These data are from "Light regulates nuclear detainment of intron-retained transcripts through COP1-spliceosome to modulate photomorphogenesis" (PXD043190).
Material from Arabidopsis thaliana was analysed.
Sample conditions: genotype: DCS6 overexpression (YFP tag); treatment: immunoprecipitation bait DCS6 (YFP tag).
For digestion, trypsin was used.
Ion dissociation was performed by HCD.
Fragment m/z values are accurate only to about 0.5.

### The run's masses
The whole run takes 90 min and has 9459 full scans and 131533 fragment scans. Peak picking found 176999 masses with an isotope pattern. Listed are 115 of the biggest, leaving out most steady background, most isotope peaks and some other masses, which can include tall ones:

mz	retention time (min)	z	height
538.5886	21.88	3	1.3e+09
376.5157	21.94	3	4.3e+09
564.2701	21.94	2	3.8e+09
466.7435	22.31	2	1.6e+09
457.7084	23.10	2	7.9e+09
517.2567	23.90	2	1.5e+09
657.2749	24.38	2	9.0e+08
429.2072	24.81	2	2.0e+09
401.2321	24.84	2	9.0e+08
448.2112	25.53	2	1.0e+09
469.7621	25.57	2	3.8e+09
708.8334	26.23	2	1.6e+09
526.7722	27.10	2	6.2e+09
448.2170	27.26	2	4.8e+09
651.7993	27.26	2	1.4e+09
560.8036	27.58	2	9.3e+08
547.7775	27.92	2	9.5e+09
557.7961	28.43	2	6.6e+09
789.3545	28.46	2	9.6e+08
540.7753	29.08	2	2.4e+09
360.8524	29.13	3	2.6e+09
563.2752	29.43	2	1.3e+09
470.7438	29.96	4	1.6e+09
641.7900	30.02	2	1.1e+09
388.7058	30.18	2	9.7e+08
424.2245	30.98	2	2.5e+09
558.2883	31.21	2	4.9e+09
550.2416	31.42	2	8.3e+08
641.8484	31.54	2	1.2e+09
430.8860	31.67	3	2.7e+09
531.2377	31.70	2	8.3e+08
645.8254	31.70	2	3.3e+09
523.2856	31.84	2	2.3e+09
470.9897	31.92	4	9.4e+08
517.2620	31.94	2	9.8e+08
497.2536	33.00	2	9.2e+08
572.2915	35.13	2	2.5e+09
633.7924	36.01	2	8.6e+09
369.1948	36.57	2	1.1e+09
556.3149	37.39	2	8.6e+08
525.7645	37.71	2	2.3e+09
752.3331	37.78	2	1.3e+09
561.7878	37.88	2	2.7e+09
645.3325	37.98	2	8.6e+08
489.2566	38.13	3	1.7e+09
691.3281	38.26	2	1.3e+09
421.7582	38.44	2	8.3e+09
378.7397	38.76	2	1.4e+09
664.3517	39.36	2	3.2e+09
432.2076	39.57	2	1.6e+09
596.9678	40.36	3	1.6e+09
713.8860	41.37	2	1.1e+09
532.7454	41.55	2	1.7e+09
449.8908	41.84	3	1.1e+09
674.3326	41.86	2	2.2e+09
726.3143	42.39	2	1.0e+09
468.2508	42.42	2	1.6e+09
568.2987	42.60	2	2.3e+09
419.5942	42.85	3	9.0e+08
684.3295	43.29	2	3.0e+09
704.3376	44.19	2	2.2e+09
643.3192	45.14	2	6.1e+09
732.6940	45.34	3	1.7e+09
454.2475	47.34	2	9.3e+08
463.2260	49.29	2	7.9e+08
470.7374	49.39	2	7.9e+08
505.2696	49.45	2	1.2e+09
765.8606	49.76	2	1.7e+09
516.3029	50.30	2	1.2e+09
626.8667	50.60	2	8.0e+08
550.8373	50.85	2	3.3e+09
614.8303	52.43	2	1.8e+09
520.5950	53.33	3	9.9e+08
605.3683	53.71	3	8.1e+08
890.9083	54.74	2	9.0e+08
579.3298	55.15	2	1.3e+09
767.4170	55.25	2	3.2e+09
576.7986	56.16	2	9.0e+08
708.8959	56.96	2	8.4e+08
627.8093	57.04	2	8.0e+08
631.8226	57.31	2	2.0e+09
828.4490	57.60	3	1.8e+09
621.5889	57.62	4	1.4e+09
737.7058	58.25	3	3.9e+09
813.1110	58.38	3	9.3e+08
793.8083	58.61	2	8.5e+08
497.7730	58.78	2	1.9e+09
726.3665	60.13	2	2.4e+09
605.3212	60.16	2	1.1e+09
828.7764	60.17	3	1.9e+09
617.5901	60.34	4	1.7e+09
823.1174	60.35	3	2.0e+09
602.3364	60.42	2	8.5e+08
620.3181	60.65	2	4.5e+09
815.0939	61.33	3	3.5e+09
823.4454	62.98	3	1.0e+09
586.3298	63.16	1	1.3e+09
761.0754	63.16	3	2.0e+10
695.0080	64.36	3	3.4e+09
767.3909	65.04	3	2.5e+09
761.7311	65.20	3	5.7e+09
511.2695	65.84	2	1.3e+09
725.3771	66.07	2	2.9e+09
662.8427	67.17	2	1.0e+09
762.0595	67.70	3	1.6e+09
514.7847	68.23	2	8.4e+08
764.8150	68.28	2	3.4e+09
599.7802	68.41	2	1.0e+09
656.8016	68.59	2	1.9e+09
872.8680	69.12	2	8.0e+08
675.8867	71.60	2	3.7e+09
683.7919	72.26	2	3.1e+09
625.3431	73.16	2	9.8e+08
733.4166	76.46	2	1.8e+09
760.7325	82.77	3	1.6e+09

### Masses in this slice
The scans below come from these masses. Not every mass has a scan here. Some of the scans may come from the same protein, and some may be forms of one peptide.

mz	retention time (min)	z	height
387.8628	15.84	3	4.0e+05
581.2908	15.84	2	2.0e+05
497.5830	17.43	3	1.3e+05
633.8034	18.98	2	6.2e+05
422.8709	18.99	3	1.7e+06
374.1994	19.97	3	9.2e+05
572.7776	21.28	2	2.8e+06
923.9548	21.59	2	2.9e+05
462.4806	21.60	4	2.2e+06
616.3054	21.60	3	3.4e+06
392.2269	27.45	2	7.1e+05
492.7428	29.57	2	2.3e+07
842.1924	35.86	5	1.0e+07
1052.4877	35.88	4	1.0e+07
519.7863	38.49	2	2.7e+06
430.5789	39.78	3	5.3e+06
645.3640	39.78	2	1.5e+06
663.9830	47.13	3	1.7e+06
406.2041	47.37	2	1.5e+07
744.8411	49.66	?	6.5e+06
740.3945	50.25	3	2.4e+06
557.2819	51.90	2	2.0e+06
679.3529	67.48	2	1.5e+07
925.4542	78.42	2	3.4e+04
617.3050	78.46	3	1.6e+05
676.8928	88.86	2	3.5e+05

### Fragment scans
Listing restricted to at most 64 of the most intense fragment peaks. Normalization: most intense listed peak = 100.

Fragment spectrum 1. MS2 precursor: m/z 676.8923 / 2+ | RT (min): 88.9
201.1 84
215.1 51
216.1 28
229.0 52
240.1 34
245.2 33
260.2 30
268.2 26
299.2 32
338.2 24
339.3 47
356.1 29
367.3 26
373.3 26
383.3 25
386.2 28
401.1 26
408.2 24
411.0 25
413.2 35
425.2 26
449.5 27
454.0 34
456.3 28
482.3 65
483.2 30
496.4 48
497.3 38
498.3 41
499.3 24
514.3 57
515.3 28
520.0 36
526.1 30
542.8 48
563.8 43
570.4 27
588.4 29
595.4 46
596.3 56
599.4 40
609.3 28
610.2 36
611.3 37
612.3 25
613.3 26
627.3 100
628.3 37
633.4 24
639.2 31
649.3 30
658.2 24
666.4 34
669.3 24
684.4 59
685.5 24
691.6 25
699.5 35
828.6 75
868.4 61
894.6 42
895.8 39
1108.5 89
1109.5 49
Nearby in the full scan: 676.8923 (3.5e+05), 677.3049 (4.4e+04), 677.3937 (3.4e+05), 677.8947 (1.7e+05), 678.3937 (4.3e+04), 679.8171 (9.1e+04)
Assignments: y(2) at 245.2; b(3) at 299.2; b(4) at 386.2; b(6) at 514.3; b(7) at 627.3; b(8) at 684.4; b(10) at 894.6; b(5)-H2O at 425.2; b(7)-H2O at 609.3; b(8)-H2O at 666.4; b(7) isotope at 628.3; b(8) isotope at 685.5
First choice: IGQSGAIGPLVDLL
Probability: 0.99

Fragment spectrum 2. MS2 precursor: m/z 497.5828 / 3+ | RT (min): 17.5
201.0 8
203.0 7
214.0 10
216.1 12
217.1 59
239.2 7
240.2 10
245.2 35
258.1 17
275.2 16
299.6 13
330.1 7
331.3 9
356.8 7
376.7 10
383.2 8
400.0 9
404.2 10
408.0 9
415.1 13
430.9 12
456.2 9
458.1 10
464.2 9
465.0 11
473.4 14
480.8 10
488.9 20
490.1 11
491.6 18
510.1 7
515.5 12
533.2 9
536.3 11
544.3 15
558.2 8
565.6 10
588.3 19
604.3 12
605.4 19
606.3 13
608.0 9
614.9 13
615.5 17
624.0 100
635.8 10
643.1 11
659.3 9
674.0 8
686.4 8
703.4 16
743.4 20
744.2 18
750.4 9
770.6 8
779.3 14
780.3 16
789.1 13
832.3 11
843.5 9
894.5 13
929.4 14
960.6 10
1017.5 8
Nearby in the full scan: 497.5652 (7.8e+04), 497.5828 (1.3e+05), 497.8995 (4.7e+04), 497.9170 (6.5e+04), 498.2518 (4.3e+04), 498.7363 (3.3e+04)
Assignments: y(2) at 275.2; y(3) at 404.2; y(3) 2+ at 203.0; y(4) at 533.2; y(5) at 604.3; y(6) at 703.4; y(7) at 832.3; y(8) at 960.6; y(8) 2+ at 480.8; y(10) 2+ at 588.3; y(11) 2+ at 624.0; b(2) at 245.2; b(6) at 659.3; b(6) 2+ at 330.1; b(10) 2+ at 544.3; a(2) at 217.1
First choice: DEASQKEVAEEKK
Probability: 0.99

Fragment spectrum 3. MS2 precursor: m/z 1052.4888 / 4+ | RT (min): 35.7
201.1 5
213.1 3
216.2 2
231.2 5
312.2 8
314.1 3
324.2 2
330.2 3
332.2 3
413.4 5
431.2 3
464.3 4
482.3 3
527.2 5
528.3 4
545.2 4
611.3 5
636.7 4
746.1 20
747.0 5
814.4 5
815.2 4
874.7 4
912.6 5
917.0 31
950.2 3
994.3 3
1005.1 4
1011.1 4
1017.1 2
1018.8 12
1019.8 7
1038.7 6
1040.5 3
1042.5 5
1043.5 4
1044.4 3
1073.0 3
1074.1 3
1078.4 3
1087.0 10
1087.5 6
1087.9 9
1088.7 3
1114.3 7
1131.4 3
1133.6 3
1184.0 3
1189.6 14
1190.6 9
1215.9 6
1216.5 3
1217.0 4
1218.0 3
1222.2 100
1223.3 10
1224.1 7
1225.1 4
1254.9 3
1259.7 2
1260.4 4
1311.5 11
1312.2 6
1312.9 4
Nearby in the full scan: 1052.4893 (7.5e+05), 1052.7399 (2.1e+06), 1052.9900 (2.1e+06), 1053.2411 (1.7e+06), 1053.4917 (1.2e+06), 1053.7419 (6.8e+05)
Assignments: y(4) at 464.3; y(14) 2+ at 746.1; y(19) 2+ at 1018.8; y(21) 2+ at 1133.6; y(25) 3+ at 917.0; b(2) at 201.1; b(3) at 330.2; b(4) at 431.2; b(5) at 545.2; b(10) at 1040.5; b(23) 2+ at 1222.2; b(3)-H2O at 312.2; b(5)-H2O at 527.2; y(24) 2+ or b(37) 3+ at 1311.5
First choice: VTETNPPETADTTTKPEEETAAEHHPPTVTETETASTEK
Probability: 0.90

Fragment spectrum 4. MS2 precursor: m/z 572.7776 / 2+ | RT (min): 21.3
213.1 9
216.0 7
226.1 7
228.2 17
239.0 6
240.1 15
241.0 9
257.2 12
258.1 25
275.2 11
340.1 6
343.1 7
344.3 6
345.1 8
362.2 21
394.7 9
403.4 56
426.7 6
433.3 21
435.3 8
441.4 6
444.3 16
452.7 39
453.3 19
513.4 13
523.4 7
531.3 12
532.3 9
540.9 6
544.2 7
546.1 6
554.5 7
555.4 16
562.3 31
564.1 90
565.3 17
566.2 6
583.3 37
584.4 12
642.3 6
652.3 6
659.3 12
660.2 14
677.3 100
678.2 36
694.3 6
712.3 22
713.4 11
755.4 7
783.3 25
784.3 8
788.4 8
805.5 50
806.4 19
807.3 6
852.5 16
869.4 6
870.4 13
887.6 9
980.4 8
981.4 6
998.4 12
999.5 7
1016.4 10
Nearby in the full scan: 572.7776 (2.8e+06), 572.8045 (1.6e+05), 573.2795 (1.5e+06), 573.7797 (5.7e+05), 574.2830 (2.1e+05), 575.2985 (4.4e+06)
Assignments: y(2) at 275.2; y(3) at 362.2; y(4) at 433.3; y(5) at 562.3; y(6) at 677.3; y(7) at 805.5; y(7) 2+ at 403.4; y(8) 2+ at 452.7; b(2) at 241.0; b(3) at 340.1; b(5) at 583.3; b(6) at 712.3; b(7) at 783.3; b(8) at 870.4; b(9) at 998.4; y(2)-H2O at 257.2; y(2)-NH3 at 258.1; y(3)-NH3 at 345.1; y(5)-H2O at 544.2; y(6)-H2O at 659.3; y(7)-NH3 at 788.4; b(6)-H2O at 694.3; b(9)-H2O at 980.4; a(2) at 213.1; a(7) at 755.4; precursor-H2O 2+ at 564.1; b(5) isotope at 584.4; y(6) isotope at 678.2; b(6) isotope at 713.4; b(7) isotope at 784.3; y(7) isotope at 806.4; b(9) isotope at 999.5
First choice: [Gln->pyro-Glu]-QEVKDEASQK
Probability: 0.99

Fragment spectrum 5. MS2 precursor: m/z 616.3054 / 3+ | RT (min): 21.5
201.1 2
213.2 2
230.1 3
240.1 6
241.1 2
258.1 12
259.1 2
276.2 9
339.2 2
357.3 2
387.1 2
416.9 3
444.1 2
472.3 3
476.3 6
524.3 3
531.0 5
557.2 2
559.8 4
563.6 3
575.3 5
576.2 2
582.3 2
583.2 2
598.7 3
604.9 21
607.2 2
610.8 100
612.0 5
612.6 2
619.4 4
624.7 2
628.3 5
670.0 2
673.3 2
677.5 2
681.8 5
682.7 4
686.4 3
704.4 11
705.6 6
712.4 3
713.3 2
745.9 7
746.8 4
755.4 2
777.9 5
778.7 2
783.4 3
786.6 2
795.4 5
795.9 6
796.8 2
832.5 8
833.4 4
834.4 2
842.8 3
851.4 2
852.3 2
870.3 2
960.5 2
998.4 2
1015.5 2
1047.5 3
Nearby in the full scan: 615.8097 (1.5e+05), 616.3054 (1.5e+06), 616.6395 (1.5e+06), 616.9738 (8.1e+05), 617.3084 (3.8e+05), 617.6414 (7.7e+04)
Assignments: y(2) at 276.2; y(4) at 476.3; y(5) at 575.3; y(6) at 704.4; y(7) at 832.5; y(8) at 960.5; y(9) at 1047.5; y(9) 2+ at 524.3; y(10) 2+ at 559.8; y(12) 2+ at 681.8; y(13) 2+ at 745.9; y(14) 2+ at 795.4; b(2) at 258.1; b(9) at 1015.5; b(3)-H2O at 339.2; b(6)-NH3 at 712.4; b(7)-NH3 at 783.4; a(2) at 230.1; precursor-H2O 3+ at 610.8; y(5) isotope at 576.2; y(6) isotope at 705.6; y(7) isotope at 833.4
First choice: QEVKDEASQKEVAEEK
Probability: 0.99

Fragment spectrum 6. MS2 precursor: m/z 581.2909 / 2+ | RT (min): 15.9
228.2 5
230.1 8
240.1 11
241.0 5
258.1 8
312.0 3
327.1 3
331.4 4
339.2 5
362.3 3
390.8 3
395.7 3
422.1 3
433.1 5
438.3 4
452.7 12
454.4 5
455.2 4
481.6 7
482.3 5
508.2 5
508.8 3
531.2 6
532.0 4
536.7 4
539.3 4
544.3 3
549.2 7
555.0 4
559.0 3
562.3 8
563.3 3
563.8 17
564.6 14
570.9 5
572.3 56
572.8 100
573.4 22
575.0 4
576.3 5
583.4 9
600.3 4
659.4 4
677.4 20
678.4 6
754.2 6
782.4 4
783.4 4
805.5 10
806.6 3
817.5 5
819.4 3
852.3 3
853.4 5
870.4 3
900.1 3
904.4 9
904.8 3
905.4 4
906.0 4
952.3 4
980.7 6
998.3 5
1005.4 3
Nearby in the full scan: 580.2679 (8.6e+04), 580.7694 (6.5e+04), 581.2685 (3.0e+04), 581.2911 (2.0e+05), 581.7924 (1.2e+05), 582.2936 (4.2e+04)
Relative to scan 4, this peptide measures about 17.03 Da heavier. Shared peaks include scan 4's y(3), y(5), y(6), y(7) and y(8) 2+. Moved by the same mass: that scan's b(2) to 258.1, b(5) to 600.3.
Assignments: y(3) at 362.3; y(5) at 562.3; y(6) at 677.4; y(7) at 805.5; y(8) at 904.4; y(8) 2+ at 452.7; b(2) at 258.1; b(5) at 600.3; y(5)-H2O at 544.3; y(6)-H2O at 659.4; b(2)-H2O at 240.1; b(5)-NH3 at 583.4; b(7)-H2O at 782.4; b(7)-NH3 at 783.4; b(8)-NH3 at 870.4; a(2) at 230.1; precursor-H2O 2+ at 572.3; y(5) isotope at 563.3; y(6) isotope at 678.4; y(7) isotope at 806.6
First choice: QEVKDEASQK
Probability: 0.99

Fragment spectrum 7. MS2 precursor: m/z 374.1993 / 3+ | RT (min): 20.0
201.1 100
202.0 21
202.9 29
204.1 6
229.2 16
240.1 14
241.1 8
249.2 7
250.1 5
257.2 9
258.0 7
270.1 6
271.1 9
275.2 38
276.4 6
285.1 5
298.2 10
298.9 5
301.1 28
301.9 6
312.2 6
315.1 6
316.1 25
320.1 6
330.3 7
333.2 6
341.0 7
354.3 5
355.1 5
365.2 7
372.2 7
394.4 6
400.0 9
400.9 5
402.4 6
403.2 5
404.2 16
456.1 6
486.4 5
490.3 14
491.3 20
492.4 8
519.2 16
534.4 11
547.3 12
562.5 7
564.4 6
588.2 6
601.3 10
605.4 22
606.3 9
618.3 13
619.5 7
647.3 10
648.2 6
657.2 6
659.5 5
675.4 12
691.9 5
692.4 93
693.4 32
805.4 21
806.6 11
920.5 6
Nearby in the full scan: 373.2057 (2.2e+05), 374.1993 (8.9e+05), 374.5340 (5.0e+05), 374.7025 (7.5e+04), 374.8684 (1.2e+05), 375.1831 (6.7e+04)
Assignments: y(2) at 275.2; y(3) at 404.2; y(4) at 491.3; y(5) at 605.4; y(6) at 692.4; y(7) at 805.4; y(8) at 920.5; b(2) at 201.1; b(3) at 316.1; y(2)-H2O at 257.2; y(5)-NH3 at 588.2; y(6)-NH3 at 675.4; b(3)-H2O at 298.2; y(4) isotope at 492.4; y(5) isotope at 606.3; y(6) isotope at 693.4; y(7) isotope at 806.6
First choice: LSDLSNSEKK
Probability: 0.99

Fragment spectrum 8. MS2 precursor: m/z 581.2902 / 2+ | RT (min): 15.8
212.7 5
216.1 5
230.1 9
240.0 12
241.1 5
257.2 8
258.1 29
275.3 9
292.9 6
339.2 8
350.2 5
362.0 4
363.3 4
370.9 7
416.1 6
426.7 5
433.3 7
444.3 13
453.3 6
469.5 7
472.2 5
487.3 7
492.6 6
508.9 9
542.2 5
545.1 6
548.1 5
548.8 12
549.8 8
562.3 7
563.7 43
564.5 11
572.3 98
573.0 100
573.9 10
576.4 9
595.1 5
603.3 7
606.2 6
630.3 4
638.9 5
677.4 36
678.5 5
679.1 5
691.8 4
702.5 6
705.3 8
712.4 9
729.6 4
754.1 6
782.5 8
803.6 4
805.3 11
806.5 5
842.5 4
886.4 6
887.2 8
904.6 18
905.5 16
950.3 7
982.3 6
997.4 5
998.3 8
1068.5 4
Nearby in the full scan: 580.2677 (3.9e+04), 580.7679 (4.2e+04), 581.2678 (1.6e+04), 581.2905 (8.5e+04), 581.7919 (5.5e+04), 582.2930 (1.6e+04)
The same precursor as scan 6 and at about the same time. Shared peaks include that scan's b(2), y(3), y(5), y(6), y(7) and y(8).
Assignments: y(2) at 275.3; y(3) at 362.0; y(4) at 433.3; y(5) at 562.3; y(6) at 677.4; y(7) at 805.3; y(8) at 904.6; b(2) at 258.1; y(2)-H2O at 257.2; y(8)-H2O at 886.4; b(2)-H2O at 240.0; b(6)-NH3 at 712.4; b(7)-H2O at 782.5; b(9)-H2O at 997.4; a(2) at 230.1; b(3)-H2O or y(6) 2+ at 339.2; precursor-H2O 2+ at 572.3; y(6) isotope at 678.5; y(7) isotope at 806.5
First choice: QEVKDEASQK
Probability: 0.99

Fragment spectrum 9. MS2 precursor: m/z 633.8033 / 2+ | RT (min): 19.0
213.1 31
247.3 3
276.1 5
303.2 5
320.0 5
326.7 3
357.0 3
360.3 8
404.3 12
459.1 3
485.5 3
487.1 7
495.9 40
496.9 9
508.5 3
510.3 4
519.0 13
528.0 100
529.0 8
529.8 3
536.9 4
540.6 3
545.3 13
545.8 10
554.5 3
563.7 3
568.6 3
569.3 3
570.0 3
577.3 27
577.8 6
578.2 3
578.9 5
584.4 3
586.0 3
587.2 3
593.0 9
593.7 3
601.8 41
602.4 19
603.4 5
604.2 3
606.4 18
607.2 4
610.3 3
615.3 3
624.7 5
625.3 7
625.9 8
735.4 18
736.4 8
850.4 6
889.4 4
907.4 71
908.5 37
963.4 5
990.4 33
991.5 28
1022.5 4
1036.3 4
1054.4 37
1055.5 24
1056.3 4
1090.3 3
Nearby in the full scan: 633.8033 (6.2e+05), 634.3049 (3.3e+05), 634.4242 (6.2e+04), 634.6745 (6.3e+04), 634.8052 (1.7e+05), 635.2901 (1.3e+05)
Assignments: y(2) at 276.1; y(3) at 404.3; y(5) at 606.4; y(6) at 735.4; y(7) at 850.4; y(8) at 907.4; y(9) at 1054.4; y(9) 2+ at 528.0; y(10) 2+ at 577.3; b(2) at 213.1; b(3) at 360.3; b(9) at 991.5; y(8)-H2O at 889.4; y(9)-H2O 2+ at 519.0; a(9) at 963.4; y(6) isotope at 736.4; y(8) isotope at 908.5; y(9) isotope at 1055.5
First choice: LVM[Oxidation]GDESDKTR
Probability: 0.99

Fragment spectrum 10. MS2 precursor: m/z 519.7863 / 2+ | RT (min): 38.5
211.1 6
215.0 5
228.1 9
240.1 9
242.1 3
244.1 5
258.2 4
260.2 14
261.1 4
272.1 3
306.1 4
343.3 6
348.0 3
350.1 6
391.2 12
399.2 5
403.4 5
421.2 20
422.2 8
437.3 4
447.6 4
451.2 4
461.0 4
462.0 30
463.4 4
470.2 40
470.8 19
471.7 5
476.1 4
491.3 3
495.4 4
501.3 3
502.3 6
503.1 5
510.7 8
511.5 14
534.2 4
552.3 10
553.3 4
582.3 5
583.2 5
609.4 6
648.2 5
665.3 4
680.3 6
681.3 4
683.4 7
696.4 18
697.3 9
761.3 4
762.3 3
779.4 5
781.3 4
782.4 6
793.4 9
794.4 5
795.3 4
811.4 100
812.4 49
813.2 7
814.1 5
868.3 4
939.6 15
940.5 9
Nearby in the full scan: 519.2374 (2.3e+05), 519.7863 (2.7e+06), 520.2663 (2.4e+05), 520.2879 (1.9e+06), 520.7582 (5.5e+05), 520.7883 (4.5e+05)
Assignments: y(2) at 260.2; y(3) at 391.2; y(5) at 609.4; y(6) at 696.4; y(7) at 811.4; y(8) at 939.6; y(8) 2+ at 470.2; b(2) at 228.1; b(3) at 343.3; b(7) at 779.4; y(7)-H2O at 793.4; b(2)-NH3 at 211.1; b(7)-H2O at 761.3; precursor-H2O 2+ at 510.7; y(6) isotope at 697.3; y(7) isotope at 812.4; y(8) isotope at 940.5
First choice: VKDSFAMLK
Probability: 0.99

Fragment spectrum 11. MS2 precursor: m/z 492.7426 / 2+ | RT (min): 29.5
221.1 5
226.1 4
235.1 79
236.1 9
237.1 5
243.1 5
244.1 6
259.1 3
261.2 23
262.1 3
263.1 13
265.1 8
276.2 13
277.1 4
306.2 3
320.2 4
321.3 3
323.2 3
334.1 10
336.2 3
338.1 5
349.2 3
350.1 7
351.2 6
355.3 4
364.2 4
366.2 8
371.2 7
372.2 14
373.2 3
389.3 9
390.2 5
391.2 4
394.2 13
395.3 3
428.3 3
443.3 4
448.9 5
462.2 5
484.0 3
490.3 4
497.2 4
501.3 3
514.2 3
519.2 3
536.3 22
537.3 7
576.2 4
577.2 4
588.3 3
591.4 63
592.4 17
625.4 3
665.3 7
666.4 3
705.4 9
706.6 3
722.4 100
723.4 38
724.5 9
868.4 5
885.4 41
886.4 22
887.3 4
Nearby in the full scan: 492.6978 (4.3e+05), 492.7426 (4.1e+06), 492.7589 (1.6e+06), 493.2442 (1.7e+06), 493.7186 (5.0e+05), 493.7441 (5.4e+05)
Assignments: y(2) at 261.2; y(3) at 389.3; y(4) at 536.3; y(5) at 665.3; y(6) at 722.4; y(7) at 885.4; b(2) at 263.1; b(3) at 320.2; y(3)-H2O at 371.2; y(3)-NH3 at 372.2; y(4)-NH3 at 519.2; y(6)-NH3 at 705.4; y(7)-NH3 at 868.4; a(2) at 235.1; y(3)-NH3 isotope at 373.2; y(4) isotope at 537.3; y(5) isotope at 666.4; y(6)-NH3 isotope at 706.6; y(6) isotope at 723.4; y(7) isotope at 886.4
First choice: VYGEFQNK
Probability: 0.99

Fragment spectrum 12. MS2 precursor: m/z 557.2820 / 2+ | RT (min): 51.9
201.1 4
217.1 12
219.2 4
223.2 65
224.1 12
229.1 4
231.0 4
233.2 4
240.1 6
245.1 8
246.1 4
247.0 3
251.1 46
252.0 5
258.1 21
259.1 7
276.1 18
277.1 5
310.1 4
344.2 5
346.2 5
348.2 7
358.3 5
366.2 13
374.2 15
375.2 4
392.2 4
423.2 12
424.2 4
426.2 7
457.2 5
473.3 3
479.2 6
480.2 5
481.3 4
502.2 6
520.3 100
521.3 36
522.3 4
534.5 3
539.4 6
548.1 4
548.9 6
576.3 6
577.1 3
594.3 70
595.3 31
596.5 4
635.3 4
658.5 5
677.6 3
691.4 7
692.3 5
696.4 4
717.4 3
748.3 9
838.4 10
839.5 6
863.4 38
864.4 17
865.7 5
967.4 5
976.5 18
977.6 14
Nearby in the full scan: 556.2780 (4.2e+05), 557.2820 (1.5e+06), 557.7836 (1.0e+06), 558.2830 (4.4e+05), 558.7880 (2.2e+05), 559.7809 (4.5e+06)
Assignments: y(2) at 276.1; y(3) at 423.2; y(4) at 520.3; y(5) at 635.3; y(6) at 748.3; y(7) at 863.4; y(8) at 976.5; b(2) at 251.1; b(3) at 366.2; b(4) at 479.2; b(5) at 594.3; b(6) at 691.4; b(7) at 838.4; b(8) at 967.4; y(2)-H2O at 258.1; y(4)-H2O at 502.2; b(2)-H2O at 233.2; b(3)-H2O at 348.2; b(5)-H2O at 576.3; a(2) at 223.2; y(3) isotope at 424.2; y(4) isotope at 521.3; b(5) isotope at 595.3; b(7) isotope at 839.5; y(7) isotope at 864.4; y(8) isotope at 977.6
First choice: HIDLDPFEK
Probability: 0.99

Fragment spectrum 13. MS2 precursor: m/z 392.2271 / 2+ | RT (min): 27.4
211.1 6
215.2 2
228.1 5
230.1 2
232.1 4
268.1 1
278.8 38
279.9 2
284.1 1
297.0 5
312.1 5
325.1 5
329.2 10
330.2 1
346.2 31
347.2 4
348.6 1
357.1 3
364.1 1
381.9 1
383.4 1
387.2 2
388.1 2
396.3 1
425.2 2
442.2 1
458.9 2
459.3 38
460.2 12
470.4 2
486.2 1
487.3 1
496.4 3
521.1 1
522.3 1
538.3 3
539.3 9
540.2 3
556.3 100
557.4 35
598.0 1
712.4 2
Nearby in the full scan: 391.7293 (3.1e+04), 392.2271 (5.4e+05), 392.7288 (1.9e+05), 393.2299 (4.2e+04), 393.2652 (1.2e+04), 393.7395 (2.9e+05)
Assignments: y(2) at 232.1; y(3) at 346.2; y(4) at 459.3; y(5) at 556.3; y(5) 2+ at 278.8; y(7) at 712.4; b(3) at 228.1; b(4) at 325.1; y(2)-NH3 at 215.2; y(3)-NH3 at 329.2; y(5)-H2O at 538.3; y(5)-NH3 at 539.3; b(3)-NH3 at 211.1; y(4) isotope at 460.2; y(5)-NH3 isotope at 540.2; y(5) isotope at 557.4
First choice: AGVPLNGR
Probability: 0.99

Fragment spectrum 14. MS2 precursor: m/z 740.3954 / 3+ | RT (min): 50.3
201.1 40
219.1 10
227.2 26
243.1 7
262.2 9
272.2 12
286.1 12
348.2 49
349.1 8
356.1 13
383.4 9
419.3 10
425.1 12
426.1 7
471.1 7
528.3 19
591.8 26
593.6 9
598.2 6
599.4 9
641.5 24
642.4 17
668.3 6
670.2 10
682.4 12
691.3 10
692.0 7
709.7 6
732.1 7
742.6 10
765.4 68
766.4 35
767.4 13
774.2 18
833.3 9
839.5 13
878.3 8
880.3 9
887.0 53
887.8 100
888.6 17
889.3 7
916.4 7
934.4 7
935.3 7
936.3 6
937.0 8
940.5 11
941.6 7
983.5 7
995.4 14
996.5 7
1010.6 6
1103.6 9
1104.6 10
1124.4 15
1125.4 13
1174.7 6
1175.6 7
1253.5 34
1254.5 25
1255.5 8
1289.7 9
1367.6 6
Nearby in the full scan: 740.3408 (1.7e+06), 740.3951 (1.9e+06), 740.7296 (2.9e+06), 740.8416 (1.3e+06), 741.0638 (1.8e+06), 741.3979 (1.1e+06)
Assignments: y(2) at 272.2; y(4) at 528.3; y(5) at 641.5; y(7) at 839.5; y(8) at 940.5; y(8) 2+ at 471.1; y(9) at 1103.6; y(10) at 1174.7; y(11) at 1289.7; y(12) 2+ at 709.7; y(13) 2+ at 774.2; y(15) 2+ at 887.0; y(15) 3+ at 591.8; y(16) 2+ at 937.0; b(2) at 201.1; b(3) at 348.2; b(12) 2+ at 691.3; a(4) at 419.3; y(13)-H2O 2+ or y(13)-NH3 2+ at 765.4; y(8) isotope at 941.6
First choice: AEFVPEEKDAYTVVIQKPR
Probability: 0.99

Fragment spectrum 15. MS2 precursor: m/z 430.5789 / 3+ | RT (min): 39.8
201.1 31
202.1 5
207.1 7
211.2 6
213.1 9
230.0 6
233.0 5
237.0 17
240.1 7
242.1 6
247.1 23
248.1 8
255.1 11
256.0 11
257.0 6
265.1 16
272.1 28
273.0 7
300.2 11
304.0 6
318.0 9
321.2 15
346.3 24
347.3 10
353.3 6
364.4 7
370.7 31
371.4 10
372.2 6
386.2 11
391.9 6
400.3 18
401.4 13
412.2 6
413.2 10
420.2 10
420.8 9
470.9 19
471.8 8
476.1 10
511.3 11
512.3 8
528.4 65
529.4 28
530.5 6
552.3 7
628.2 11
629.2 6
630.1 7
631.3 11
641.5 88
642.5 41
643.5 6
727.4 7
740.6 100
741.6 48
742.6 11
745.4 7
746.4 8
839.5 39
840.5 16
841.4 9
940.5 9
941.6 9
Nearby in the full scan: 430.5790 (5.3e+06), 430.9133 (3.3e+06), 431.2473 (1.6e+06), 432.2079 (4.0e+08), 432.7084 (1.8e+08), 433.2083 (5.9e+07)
Compared with scan 14, the neutral mass is about 929.45 Da lighter. Recurring here: that scan's y(2), y(4), y(5), y(7), y(8) and y(8) 2+.
Assignments: y(2) at 272.1; y(3) at 400.3; y(4) at 528.4; y(5) at 641.5; y(5) 2+ at 321.2; y(6) at 740.6; y(6) 2+ at 370.7; y(7) at 839.5; y(7) 2+ at 420.2; y(8) at 940.5; y(8) 2+ at 470.9; y(9) 2+ at 552.3; y(4)-NH3 at 511.3; b(6)-H2O at 631.3; y(4) isotope at 529.4; y(5) isotope at 642.5; y(6) isotope at 741.6; y(7) isotope at 840.5
First choice: DAYTVVIQKPR
Probability: 0.99

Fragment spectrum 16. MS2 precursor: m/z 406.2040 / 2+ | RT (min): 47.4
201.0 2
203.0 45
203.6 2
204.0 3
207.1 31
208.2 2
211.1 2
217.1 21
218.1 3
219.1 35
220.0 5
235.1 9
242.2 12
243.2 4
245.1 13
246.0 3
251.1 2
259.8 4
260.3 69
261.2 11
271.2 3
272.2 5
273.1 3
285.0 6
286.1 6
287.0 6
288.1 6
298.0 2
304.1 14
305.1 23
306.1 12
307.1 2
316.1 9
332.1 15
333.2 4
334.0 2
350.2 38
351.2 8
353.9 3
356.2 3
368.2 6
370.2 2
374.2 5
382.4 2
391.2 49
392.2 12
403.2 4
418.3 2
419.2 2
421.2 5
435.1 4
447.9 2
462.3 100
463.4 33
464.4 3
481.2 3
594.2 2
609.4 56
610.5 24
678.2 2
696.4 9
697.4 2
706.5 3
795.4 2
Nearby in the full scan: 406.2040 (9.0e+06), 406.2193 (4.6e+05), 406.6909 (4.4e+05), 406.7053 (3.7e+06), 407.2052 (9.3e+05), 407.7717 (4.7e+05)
Against scan 10, this peptide measures about 227.16 Da lighter. Recurring here: that scan's y(2), y(3), y(5) and y(6).
Assignments: y(2) at 260.3; y(3) at 391.2; y(4) at 462.3; y(5) at 609.4; y(5) 2+ at 305.1; y(6) at 696.4; b(2) at 203.0; b(3) at 350.2; b(4) at 421.2; y(2)-H2O at 242.2; y(3)-NH3 at 374.2; b(3)-H2O at 332.1; b(4)-H2O at 403.2; b(3) isotope at 351.2; y(3) isotope at 392.2; y(4) isotope at 463.4; y(5) isotope at 610.5; y(6) isotope at 697.4
First choice: DSFAMLK
Probability: 0.99

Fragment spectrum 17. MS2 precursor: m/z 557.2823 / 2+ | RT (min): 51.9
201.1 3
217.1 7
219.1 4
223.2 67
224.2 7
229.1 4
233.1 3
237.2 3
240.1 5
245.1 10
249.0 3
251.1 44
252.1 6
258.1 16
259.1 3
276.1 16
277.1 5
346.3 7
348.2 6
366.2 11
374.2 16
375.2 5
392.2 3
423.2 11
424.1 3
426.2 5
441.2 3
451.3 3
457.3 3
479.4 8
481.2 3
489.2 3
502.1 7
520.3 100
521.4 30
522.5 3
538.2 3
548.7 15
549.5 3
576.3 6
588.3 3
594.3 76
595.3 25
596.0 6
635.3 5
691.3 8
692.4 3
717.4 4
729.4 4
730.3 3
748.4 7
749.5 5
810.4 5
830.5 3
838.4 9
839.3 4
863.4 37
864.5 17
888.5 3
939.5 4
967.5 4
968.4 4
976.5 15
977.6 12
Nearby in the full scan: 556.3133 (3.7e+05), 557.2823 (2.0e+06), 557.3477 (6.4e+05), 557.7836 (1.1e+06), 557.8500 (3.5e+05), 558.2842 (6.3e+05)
The same precursor as scan 12 and at about the same time. Shared peaks include that scan's b(8), y(2), y(3), y(4), y(5), y(6), y(7) and y(8).
Assignments: y(2) at 276.1; y(3) at 423.2; y(4) at 520.3; y(5) at 635.3; y(6) at 748.4; y(7) at 863.4; y(8) at 976.5; b(2) at 251.1; b(3) at 366.2; b(4) at 479.4; b(5) at 594.3; b(6) at 691.3; b(7) at 838.4; b(8) at 967.5; y(2)-H2O at 258.1; b(2)-H2O at 233.1; b(3)-H2O at 348.2; b(5)-H2O at 576.3; a(2) at 223.2; a(4) at 451.3; a(7) at 810.4; y(3) isotope at 424.1; y(4) isotope at 521.4; b(5) isotope at 595.3; b(6) isotope at 692.4; b(7) isotope at 839.3; y(7) isotope at 864.5; y(8) isotope at 977.6
First choice: HIDLDPFEK
Probability: 0.99

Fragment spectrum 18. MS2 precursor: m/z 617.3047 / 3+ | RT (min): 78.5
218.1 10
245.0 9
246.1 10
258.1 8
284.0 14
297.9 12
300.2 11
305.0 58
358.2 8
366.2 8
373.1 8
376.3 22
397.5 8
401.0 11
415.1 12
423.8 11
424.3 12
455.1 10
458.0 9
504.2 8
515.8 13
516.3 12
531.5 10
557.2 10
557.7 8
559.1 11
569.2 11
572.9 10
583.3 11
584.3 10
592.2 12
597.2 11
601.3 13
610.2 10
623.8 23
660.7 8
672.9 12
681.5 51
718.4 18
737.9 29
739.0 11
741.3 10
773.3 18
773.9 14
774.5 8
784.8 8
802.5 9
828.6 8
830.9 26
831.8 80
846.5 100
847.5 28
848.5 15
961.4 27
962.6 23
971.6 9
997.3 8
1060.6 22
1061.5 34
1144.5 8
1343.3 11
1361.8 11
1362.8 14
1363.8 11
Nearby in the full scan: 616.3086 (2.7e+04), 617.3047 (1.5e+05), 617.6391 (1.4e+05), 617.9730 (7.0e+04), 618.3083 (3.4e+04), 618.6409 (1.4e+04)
Assignments: y(2) at 218.1; y(7) at 846.5; y(7) 2+ at 423.8; y(8) at 961.4; y(9) at 1060.6; y(11) 2+ at 623.8; y(12) at 1361.8; y(12) 2+ at 681.5; y(13) 2+ at 737.9; y(14) 2+ at 773.9; y(14) 3+ at 516.3; y(15) 2+ at 830.9; b(2) at 305.0; b(3) at 376.3; y(7)-H2O at 828.6; b(3)-H2O at 358.2; y(7) isotope at 847.5
First choice: [Acetyl]-M[Oxidation]DAIDSVVDPLRDFAK
Probability: 0.99

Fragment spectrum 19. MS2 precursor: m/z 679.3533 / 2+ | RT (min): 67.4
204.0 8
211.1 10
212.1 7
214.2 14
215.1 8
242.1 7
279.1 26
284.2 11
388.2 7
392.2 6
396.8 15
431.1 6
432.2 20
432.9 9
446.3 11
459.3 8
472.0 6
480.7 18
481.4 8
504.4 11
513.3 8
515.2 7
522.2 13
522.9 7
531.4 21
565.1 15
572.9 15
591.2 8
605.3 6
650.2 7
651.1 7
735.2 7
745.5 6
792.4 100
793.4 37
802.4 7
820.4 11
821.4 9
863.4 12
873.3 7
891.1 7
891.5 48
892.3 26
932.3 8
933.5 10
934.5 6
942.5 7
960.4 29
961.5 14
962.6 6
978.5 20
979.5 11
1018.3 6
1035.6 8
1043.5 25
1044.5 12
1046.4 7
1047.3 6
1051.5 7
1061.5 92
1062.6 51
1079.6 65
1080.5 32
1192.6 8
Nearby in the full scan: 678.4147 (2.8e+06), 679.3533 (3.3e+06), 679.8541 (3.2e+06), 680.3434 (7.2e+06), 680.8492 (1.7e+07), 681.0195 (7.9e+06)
Assignments: y(2) at 279.1; b(2) at 242.1; b(4) at 504.4; b(8) at 792.4; b(8) 2+ at 396.8; b(9) at 891.5; b(9) 2+ at 446.3; b(10) at 978.5; b(11) at 1079.6; b(12) at 1192.6; y(6)-H2O at 605.3; b(10)-H2O at 960.4; b(11)-H2O at 1061.5; a(2) at 214.2; a(9) at 863.4; a(11) at 1051.5; b(8) isotope at 793.4; b(9) isotope at 892.3; b(10)-H2O isotope at 961.5; b(10) isotope at 979.5; b(11)-H2O isotope at 1062.6; b(11) isotope at 1080.5
First choice: KLDFSSGGVSTIF
Probability: 0.99

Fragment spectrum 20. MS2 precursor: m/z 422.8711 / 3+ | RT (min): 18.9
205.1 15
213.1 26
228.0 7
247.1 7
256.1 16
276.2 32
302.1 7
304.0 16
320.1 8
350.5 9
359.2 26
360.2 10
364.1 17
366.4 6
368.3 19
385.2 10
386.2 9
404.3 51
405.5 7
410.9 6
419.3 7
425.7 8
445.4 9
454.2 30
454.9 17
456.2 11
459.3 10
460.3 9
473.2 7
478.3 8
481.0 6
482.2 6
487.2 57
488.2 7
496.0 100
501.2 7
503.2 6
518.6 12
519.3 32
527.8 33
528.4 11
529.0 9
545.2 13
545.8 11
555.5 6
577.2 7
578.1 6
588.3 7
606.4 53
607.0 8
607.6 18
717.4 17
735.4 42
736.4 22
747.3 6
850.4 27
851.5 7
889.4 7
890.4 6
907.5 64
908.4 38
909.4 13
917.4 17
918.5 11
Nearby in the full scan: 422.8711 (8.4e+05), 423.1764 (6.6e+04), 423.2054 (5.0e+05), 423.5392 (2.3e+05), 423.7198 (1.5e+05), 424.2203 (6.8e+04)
The same neutral mass as scan 9, in a different charge state and at about the same time. The peaks in common include that scan's y(2), y(3), y(5), y(6), y(7), y(8), y(9) 2+ and y(10) 2+.
Assignments: y(2) at 276.2; y(3) at 404.3; y(4) at 519.3; y(5) at 606.4; y(5) 2+ at 304.0; y(6) at 735.4; y(6) 2+ at 368.3; y(7) at 850.4; y(7) 2+ at 425.7; y(8) at 907.5; y(8) 2+ at 454.2; y(9) 2+ at 527.8; y(10) 2+ at 577.2; y(10) 3+ at 385.2; b(2) at 213.1; b(9) 2+ at 496.0; y(4)-H2O at 501.2; y(5)-H2O at 588.3; y(6)-H2O 2+ at 359.2; y(8)-H2O 2+ at 445.4; b(9)-H2O 2+ at 487.2; y(6) isotope at 736.4; y(7) isotope at 851.5; y(8) isotope at 908.4
First choice: LVM[Oxidation]GDESDKTR
Probability: 0.99

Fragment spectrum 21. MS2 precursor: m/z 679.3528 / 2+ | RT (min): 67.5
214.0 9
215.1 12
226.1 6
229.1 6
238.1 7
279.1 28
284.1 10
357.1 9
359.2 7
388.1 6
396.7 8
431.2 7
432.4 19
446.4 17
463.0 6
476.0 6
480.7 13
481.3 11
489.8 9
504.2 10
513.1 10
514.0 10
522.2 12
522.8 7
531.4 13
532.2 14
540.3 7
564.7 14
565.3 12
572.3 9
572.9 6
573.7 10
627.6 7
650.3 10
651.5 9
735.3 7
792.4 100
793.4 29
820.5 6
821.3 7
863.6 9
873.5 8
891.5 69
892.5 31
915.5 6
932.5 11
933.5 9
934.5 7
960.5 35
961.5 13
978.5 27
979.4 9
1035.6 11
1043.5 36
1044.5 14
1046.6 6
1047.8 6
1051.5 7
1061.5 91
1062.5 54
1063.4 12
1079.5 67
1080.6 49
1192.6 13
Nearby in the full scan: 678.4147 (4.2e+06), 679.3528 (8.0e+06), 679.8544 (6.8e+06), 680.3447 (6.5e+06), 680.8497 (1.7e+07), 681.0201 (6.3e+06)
The same precursor as scan 19 and at about the same time. Shared peaks include that scan's b(8), b(8) 2+, b(9), b(9) 2+, b(10), b(11), b(12) and y(2).
Assignments: y(2) at 279.1; b(3) at 357.1; b(4) at 504.2; b(7) at 735.3; b(8) at 792.4; b(8) 2+ at 396.7; b(9) at 891.5; b(9) 2+ at 446.4; b(10) at 978.5; b(10) 2+ at 489.8; b(11) at 1079.5; b(11) 2+ at 540.3; b(12) at 1192.6; b(9)-H2O at 873.5; b(10)-H2O at 960.5; b(11)-H2O at 1061.5; a(6) at 650.3; a(11) at 1051.5; b(8) isotope at 793.4; b(9) isotope at 892.5; b(10) isotope at 979.4; b(11)-H2O isotope at 1062.5; b(11) isotope at 1080.6
First choice: KLDFSSGGVSTIF
Probability: 0.99

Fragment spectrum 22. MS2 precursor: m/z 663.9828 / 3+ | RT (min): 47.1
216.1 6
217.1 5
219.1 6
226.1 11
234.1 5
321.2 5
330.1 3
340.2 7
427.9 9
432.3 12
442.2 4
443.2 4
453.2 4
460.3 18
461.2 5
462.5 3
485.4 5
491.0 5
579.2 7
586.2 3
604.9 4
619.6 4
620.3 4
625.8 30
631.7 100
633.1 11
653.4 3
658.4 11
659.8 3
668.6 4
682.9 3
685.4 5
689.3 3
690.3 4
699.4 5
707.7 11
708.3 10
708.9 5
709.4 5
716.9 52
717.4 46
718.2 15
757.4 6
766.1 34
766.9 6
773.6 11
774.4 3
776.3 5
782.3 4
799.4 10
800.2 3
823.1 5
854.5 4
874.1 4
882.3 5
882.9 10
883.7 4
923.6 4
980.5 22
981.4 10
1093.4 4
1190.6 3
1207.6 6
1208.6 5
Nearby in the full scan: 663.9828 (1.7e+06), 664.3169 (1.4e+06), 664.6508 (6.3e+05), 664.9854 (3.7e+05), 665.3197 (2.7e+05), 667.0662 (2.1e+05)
Assignments: y(2) at 234.1; y(3) at 321.2; y(5) at 579.2; y(7) at 854.5; y(7) 2+ at 427.9; y(11) 2+ at 653.4; y(12) 2+ at 717.4; y(13) 2+ at 766.1; b(4) at 460.3; b(6) at 685.4; b(7) at 799.4; b(9) 2+ at 485.4; y(6)-H2O at 689.3; y(6)-NH3 at 690.3; y(8)-H3PO4 2+ at 462.5; y(9)-H3PO4 at 980.5; y(9)-H3PO4 2+ at 491.0; y(11)-H3PO4 at 1207.6; y(12)-H2O 2+ at 708.3; y(14)-H3PO4 2+ at 773.6; y(16)-H3PO4 2+ at 882.9; b(4)-H2O at 442.2; y(4)-H2O or a(4) at 432.3; precursor-H3PO4 3+ at 631.7; precursor-H2O 3+ at 658.4; b(4) isotope at 461.2; b(7) isotope at 800.2; y(9)-H3PO4 isotope at 981.4; y(11)-H3PO4 isotope at 1208.6
First choice: KSMIPQNLGS[Phospho]FKEESSK
Probability: 0.98

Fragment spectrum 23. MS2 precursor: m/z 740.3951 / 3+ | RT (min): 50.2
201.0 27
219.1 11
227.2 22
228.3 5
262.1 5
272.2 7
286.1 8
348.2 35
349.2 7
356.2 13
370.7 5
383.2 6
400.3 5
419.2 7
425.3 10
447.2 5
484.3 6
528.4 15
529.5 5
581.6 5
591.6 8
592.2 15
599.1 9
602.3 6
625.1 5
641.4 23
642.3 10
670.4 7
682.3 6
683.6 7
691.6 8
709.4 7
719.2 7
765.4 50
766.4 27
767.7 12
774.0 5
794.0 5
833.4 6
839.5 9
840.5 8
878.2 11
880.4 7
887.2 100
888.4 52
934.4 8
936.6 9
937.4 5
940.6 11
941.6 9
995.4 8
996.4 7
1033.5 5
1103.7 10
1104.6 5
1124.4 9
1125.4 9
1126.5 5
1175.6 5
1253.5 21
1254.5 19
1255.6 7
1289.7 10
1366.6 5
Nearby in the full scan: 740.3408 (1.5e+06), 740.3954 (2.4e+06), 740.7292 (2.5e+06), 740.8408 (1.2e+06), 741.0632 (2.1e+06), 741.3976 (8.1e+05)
Same precursor as scan 14 and at about the same time. The peaks in common include scan 14's y(7), y(8), y(9), y(11), y(12) 2+, y(13) 2+, y(15) 2+ and y(16) 2+.
Assignments: y(2) at 272.2; y(3) at 400.3; y(4) at 528.4; y(5) at 641.4; y(6) 2+ at 370.7; y(7) at 839.5; y(8) at 940.6; y(9) at 1103.7; y(11) at 1289.7; y(12) 2+ at 709.4; y(13) 2+ at 774.0; y(15) 2+ at 887.2; y(16) 2+ at 936.6; b(2) at 201.0; b(3) at 348.2; b(4) at 447.2; y(3)-NH3 at 383.2; y(15)-H2O 2+ at 878.2; y(13)-H2O 2+ or y(13)-NH3 2+ at 765.4; y(4) isotope at 529.5; y(5) isotope at 642.3; y(9) isotope at 1104.6
First choice: AEFVPEEKDAYTVVIQKPR
Probability: 0.99

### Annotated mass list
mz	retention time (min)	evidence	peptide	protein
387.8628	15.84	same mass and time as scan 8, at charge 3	QEVKDEASQK	PATL3
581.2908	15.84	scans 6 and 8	QEVKDEASQK	PATL3
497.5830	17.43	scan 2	DEASQKEVAEEKK	PATL3
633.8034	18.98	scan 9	LVM[Oxidation]GDESDKTR	CDSP32
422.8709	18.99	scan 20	LVM[Oxidation]GDESDKTR	CDSP32
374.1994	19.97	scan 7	LSDLSNSEKK	PATL3
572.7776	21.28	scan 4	[Gln->pyro-Glu]-QEVKDEASQK	PATL3
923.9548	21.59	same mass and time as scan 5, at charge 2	QEVKDEASQKEVAEEK	PATL3
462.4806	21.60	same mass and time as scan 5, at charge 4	QEVKDEASQKEVAEEK	PATL3
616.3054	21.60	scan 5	QEVKDEASQKEVAEEK	PATL3
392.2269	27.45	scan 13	AGVPLNGR	SBT1.6
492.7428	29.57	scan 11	VYGEFQNK	PATL3 (or a close relative)
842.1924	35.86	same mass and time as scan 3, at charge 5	VTETNPPETADTTTKPEEETAAEHHPPTVTETETASTEK	PATL3
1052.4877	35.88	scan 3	VTETNPPETADTTTKPEEETAAEHHPPTVTETETASTEK	PATL3
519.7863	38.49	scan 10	VKDSFAMLK	PATL3
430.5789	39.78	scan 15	DAYTVVIQKPR	PATL3
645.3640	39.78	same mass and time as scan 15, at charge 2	DAYTVVIQKPR	PATL3
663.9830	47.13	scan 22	KSMIPQNLGS[Phospho]FKEESSK	PATL3
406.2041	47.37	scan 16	DSFAMLK	PATL3
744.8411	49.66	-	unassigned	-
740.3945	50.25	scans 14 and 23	AEFVPEEKDAYTVVIQKPR	PATL3
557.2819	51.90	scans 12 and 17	HIDLDPFEK	PUB4
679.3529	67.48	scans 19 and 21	KLDFSSGGVSTIF	PATL3
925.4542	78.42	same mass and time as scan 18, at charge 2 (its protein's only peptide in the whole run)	[Acetyl]-M[Oxidation]DAIDSVVDPLRDFAK	SEC61G1 (rests on one peptide)
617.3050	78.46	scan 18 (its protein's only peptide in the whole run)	[Acetyl]-M[Oxidation]DAIDSVVDPLRDFAK	SEC61G1 (rests on one peptide)
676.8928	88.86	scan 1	IGQSGAIGPLVDLL	PUB4

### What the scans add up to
- Scans 1, 12 and 17: 2 peptides of U-box domain-containing protein 4 (PUB4, O22193). These scans cover residues 19-27 and 661-674 of its 826 residues.
- Scans 2, 3, 4, 5, 6, 7, 8, 10, 11, 14, 15, 16, 19, 21, 22 and 23: 12 peptides of Patellin-3 (PATL3, Q56Z59). These scans cover residues 44-125, 178-186, 229-236, 266-278 and 427-445 of its 490 residues. 1 of the peptides could also come from a close relative.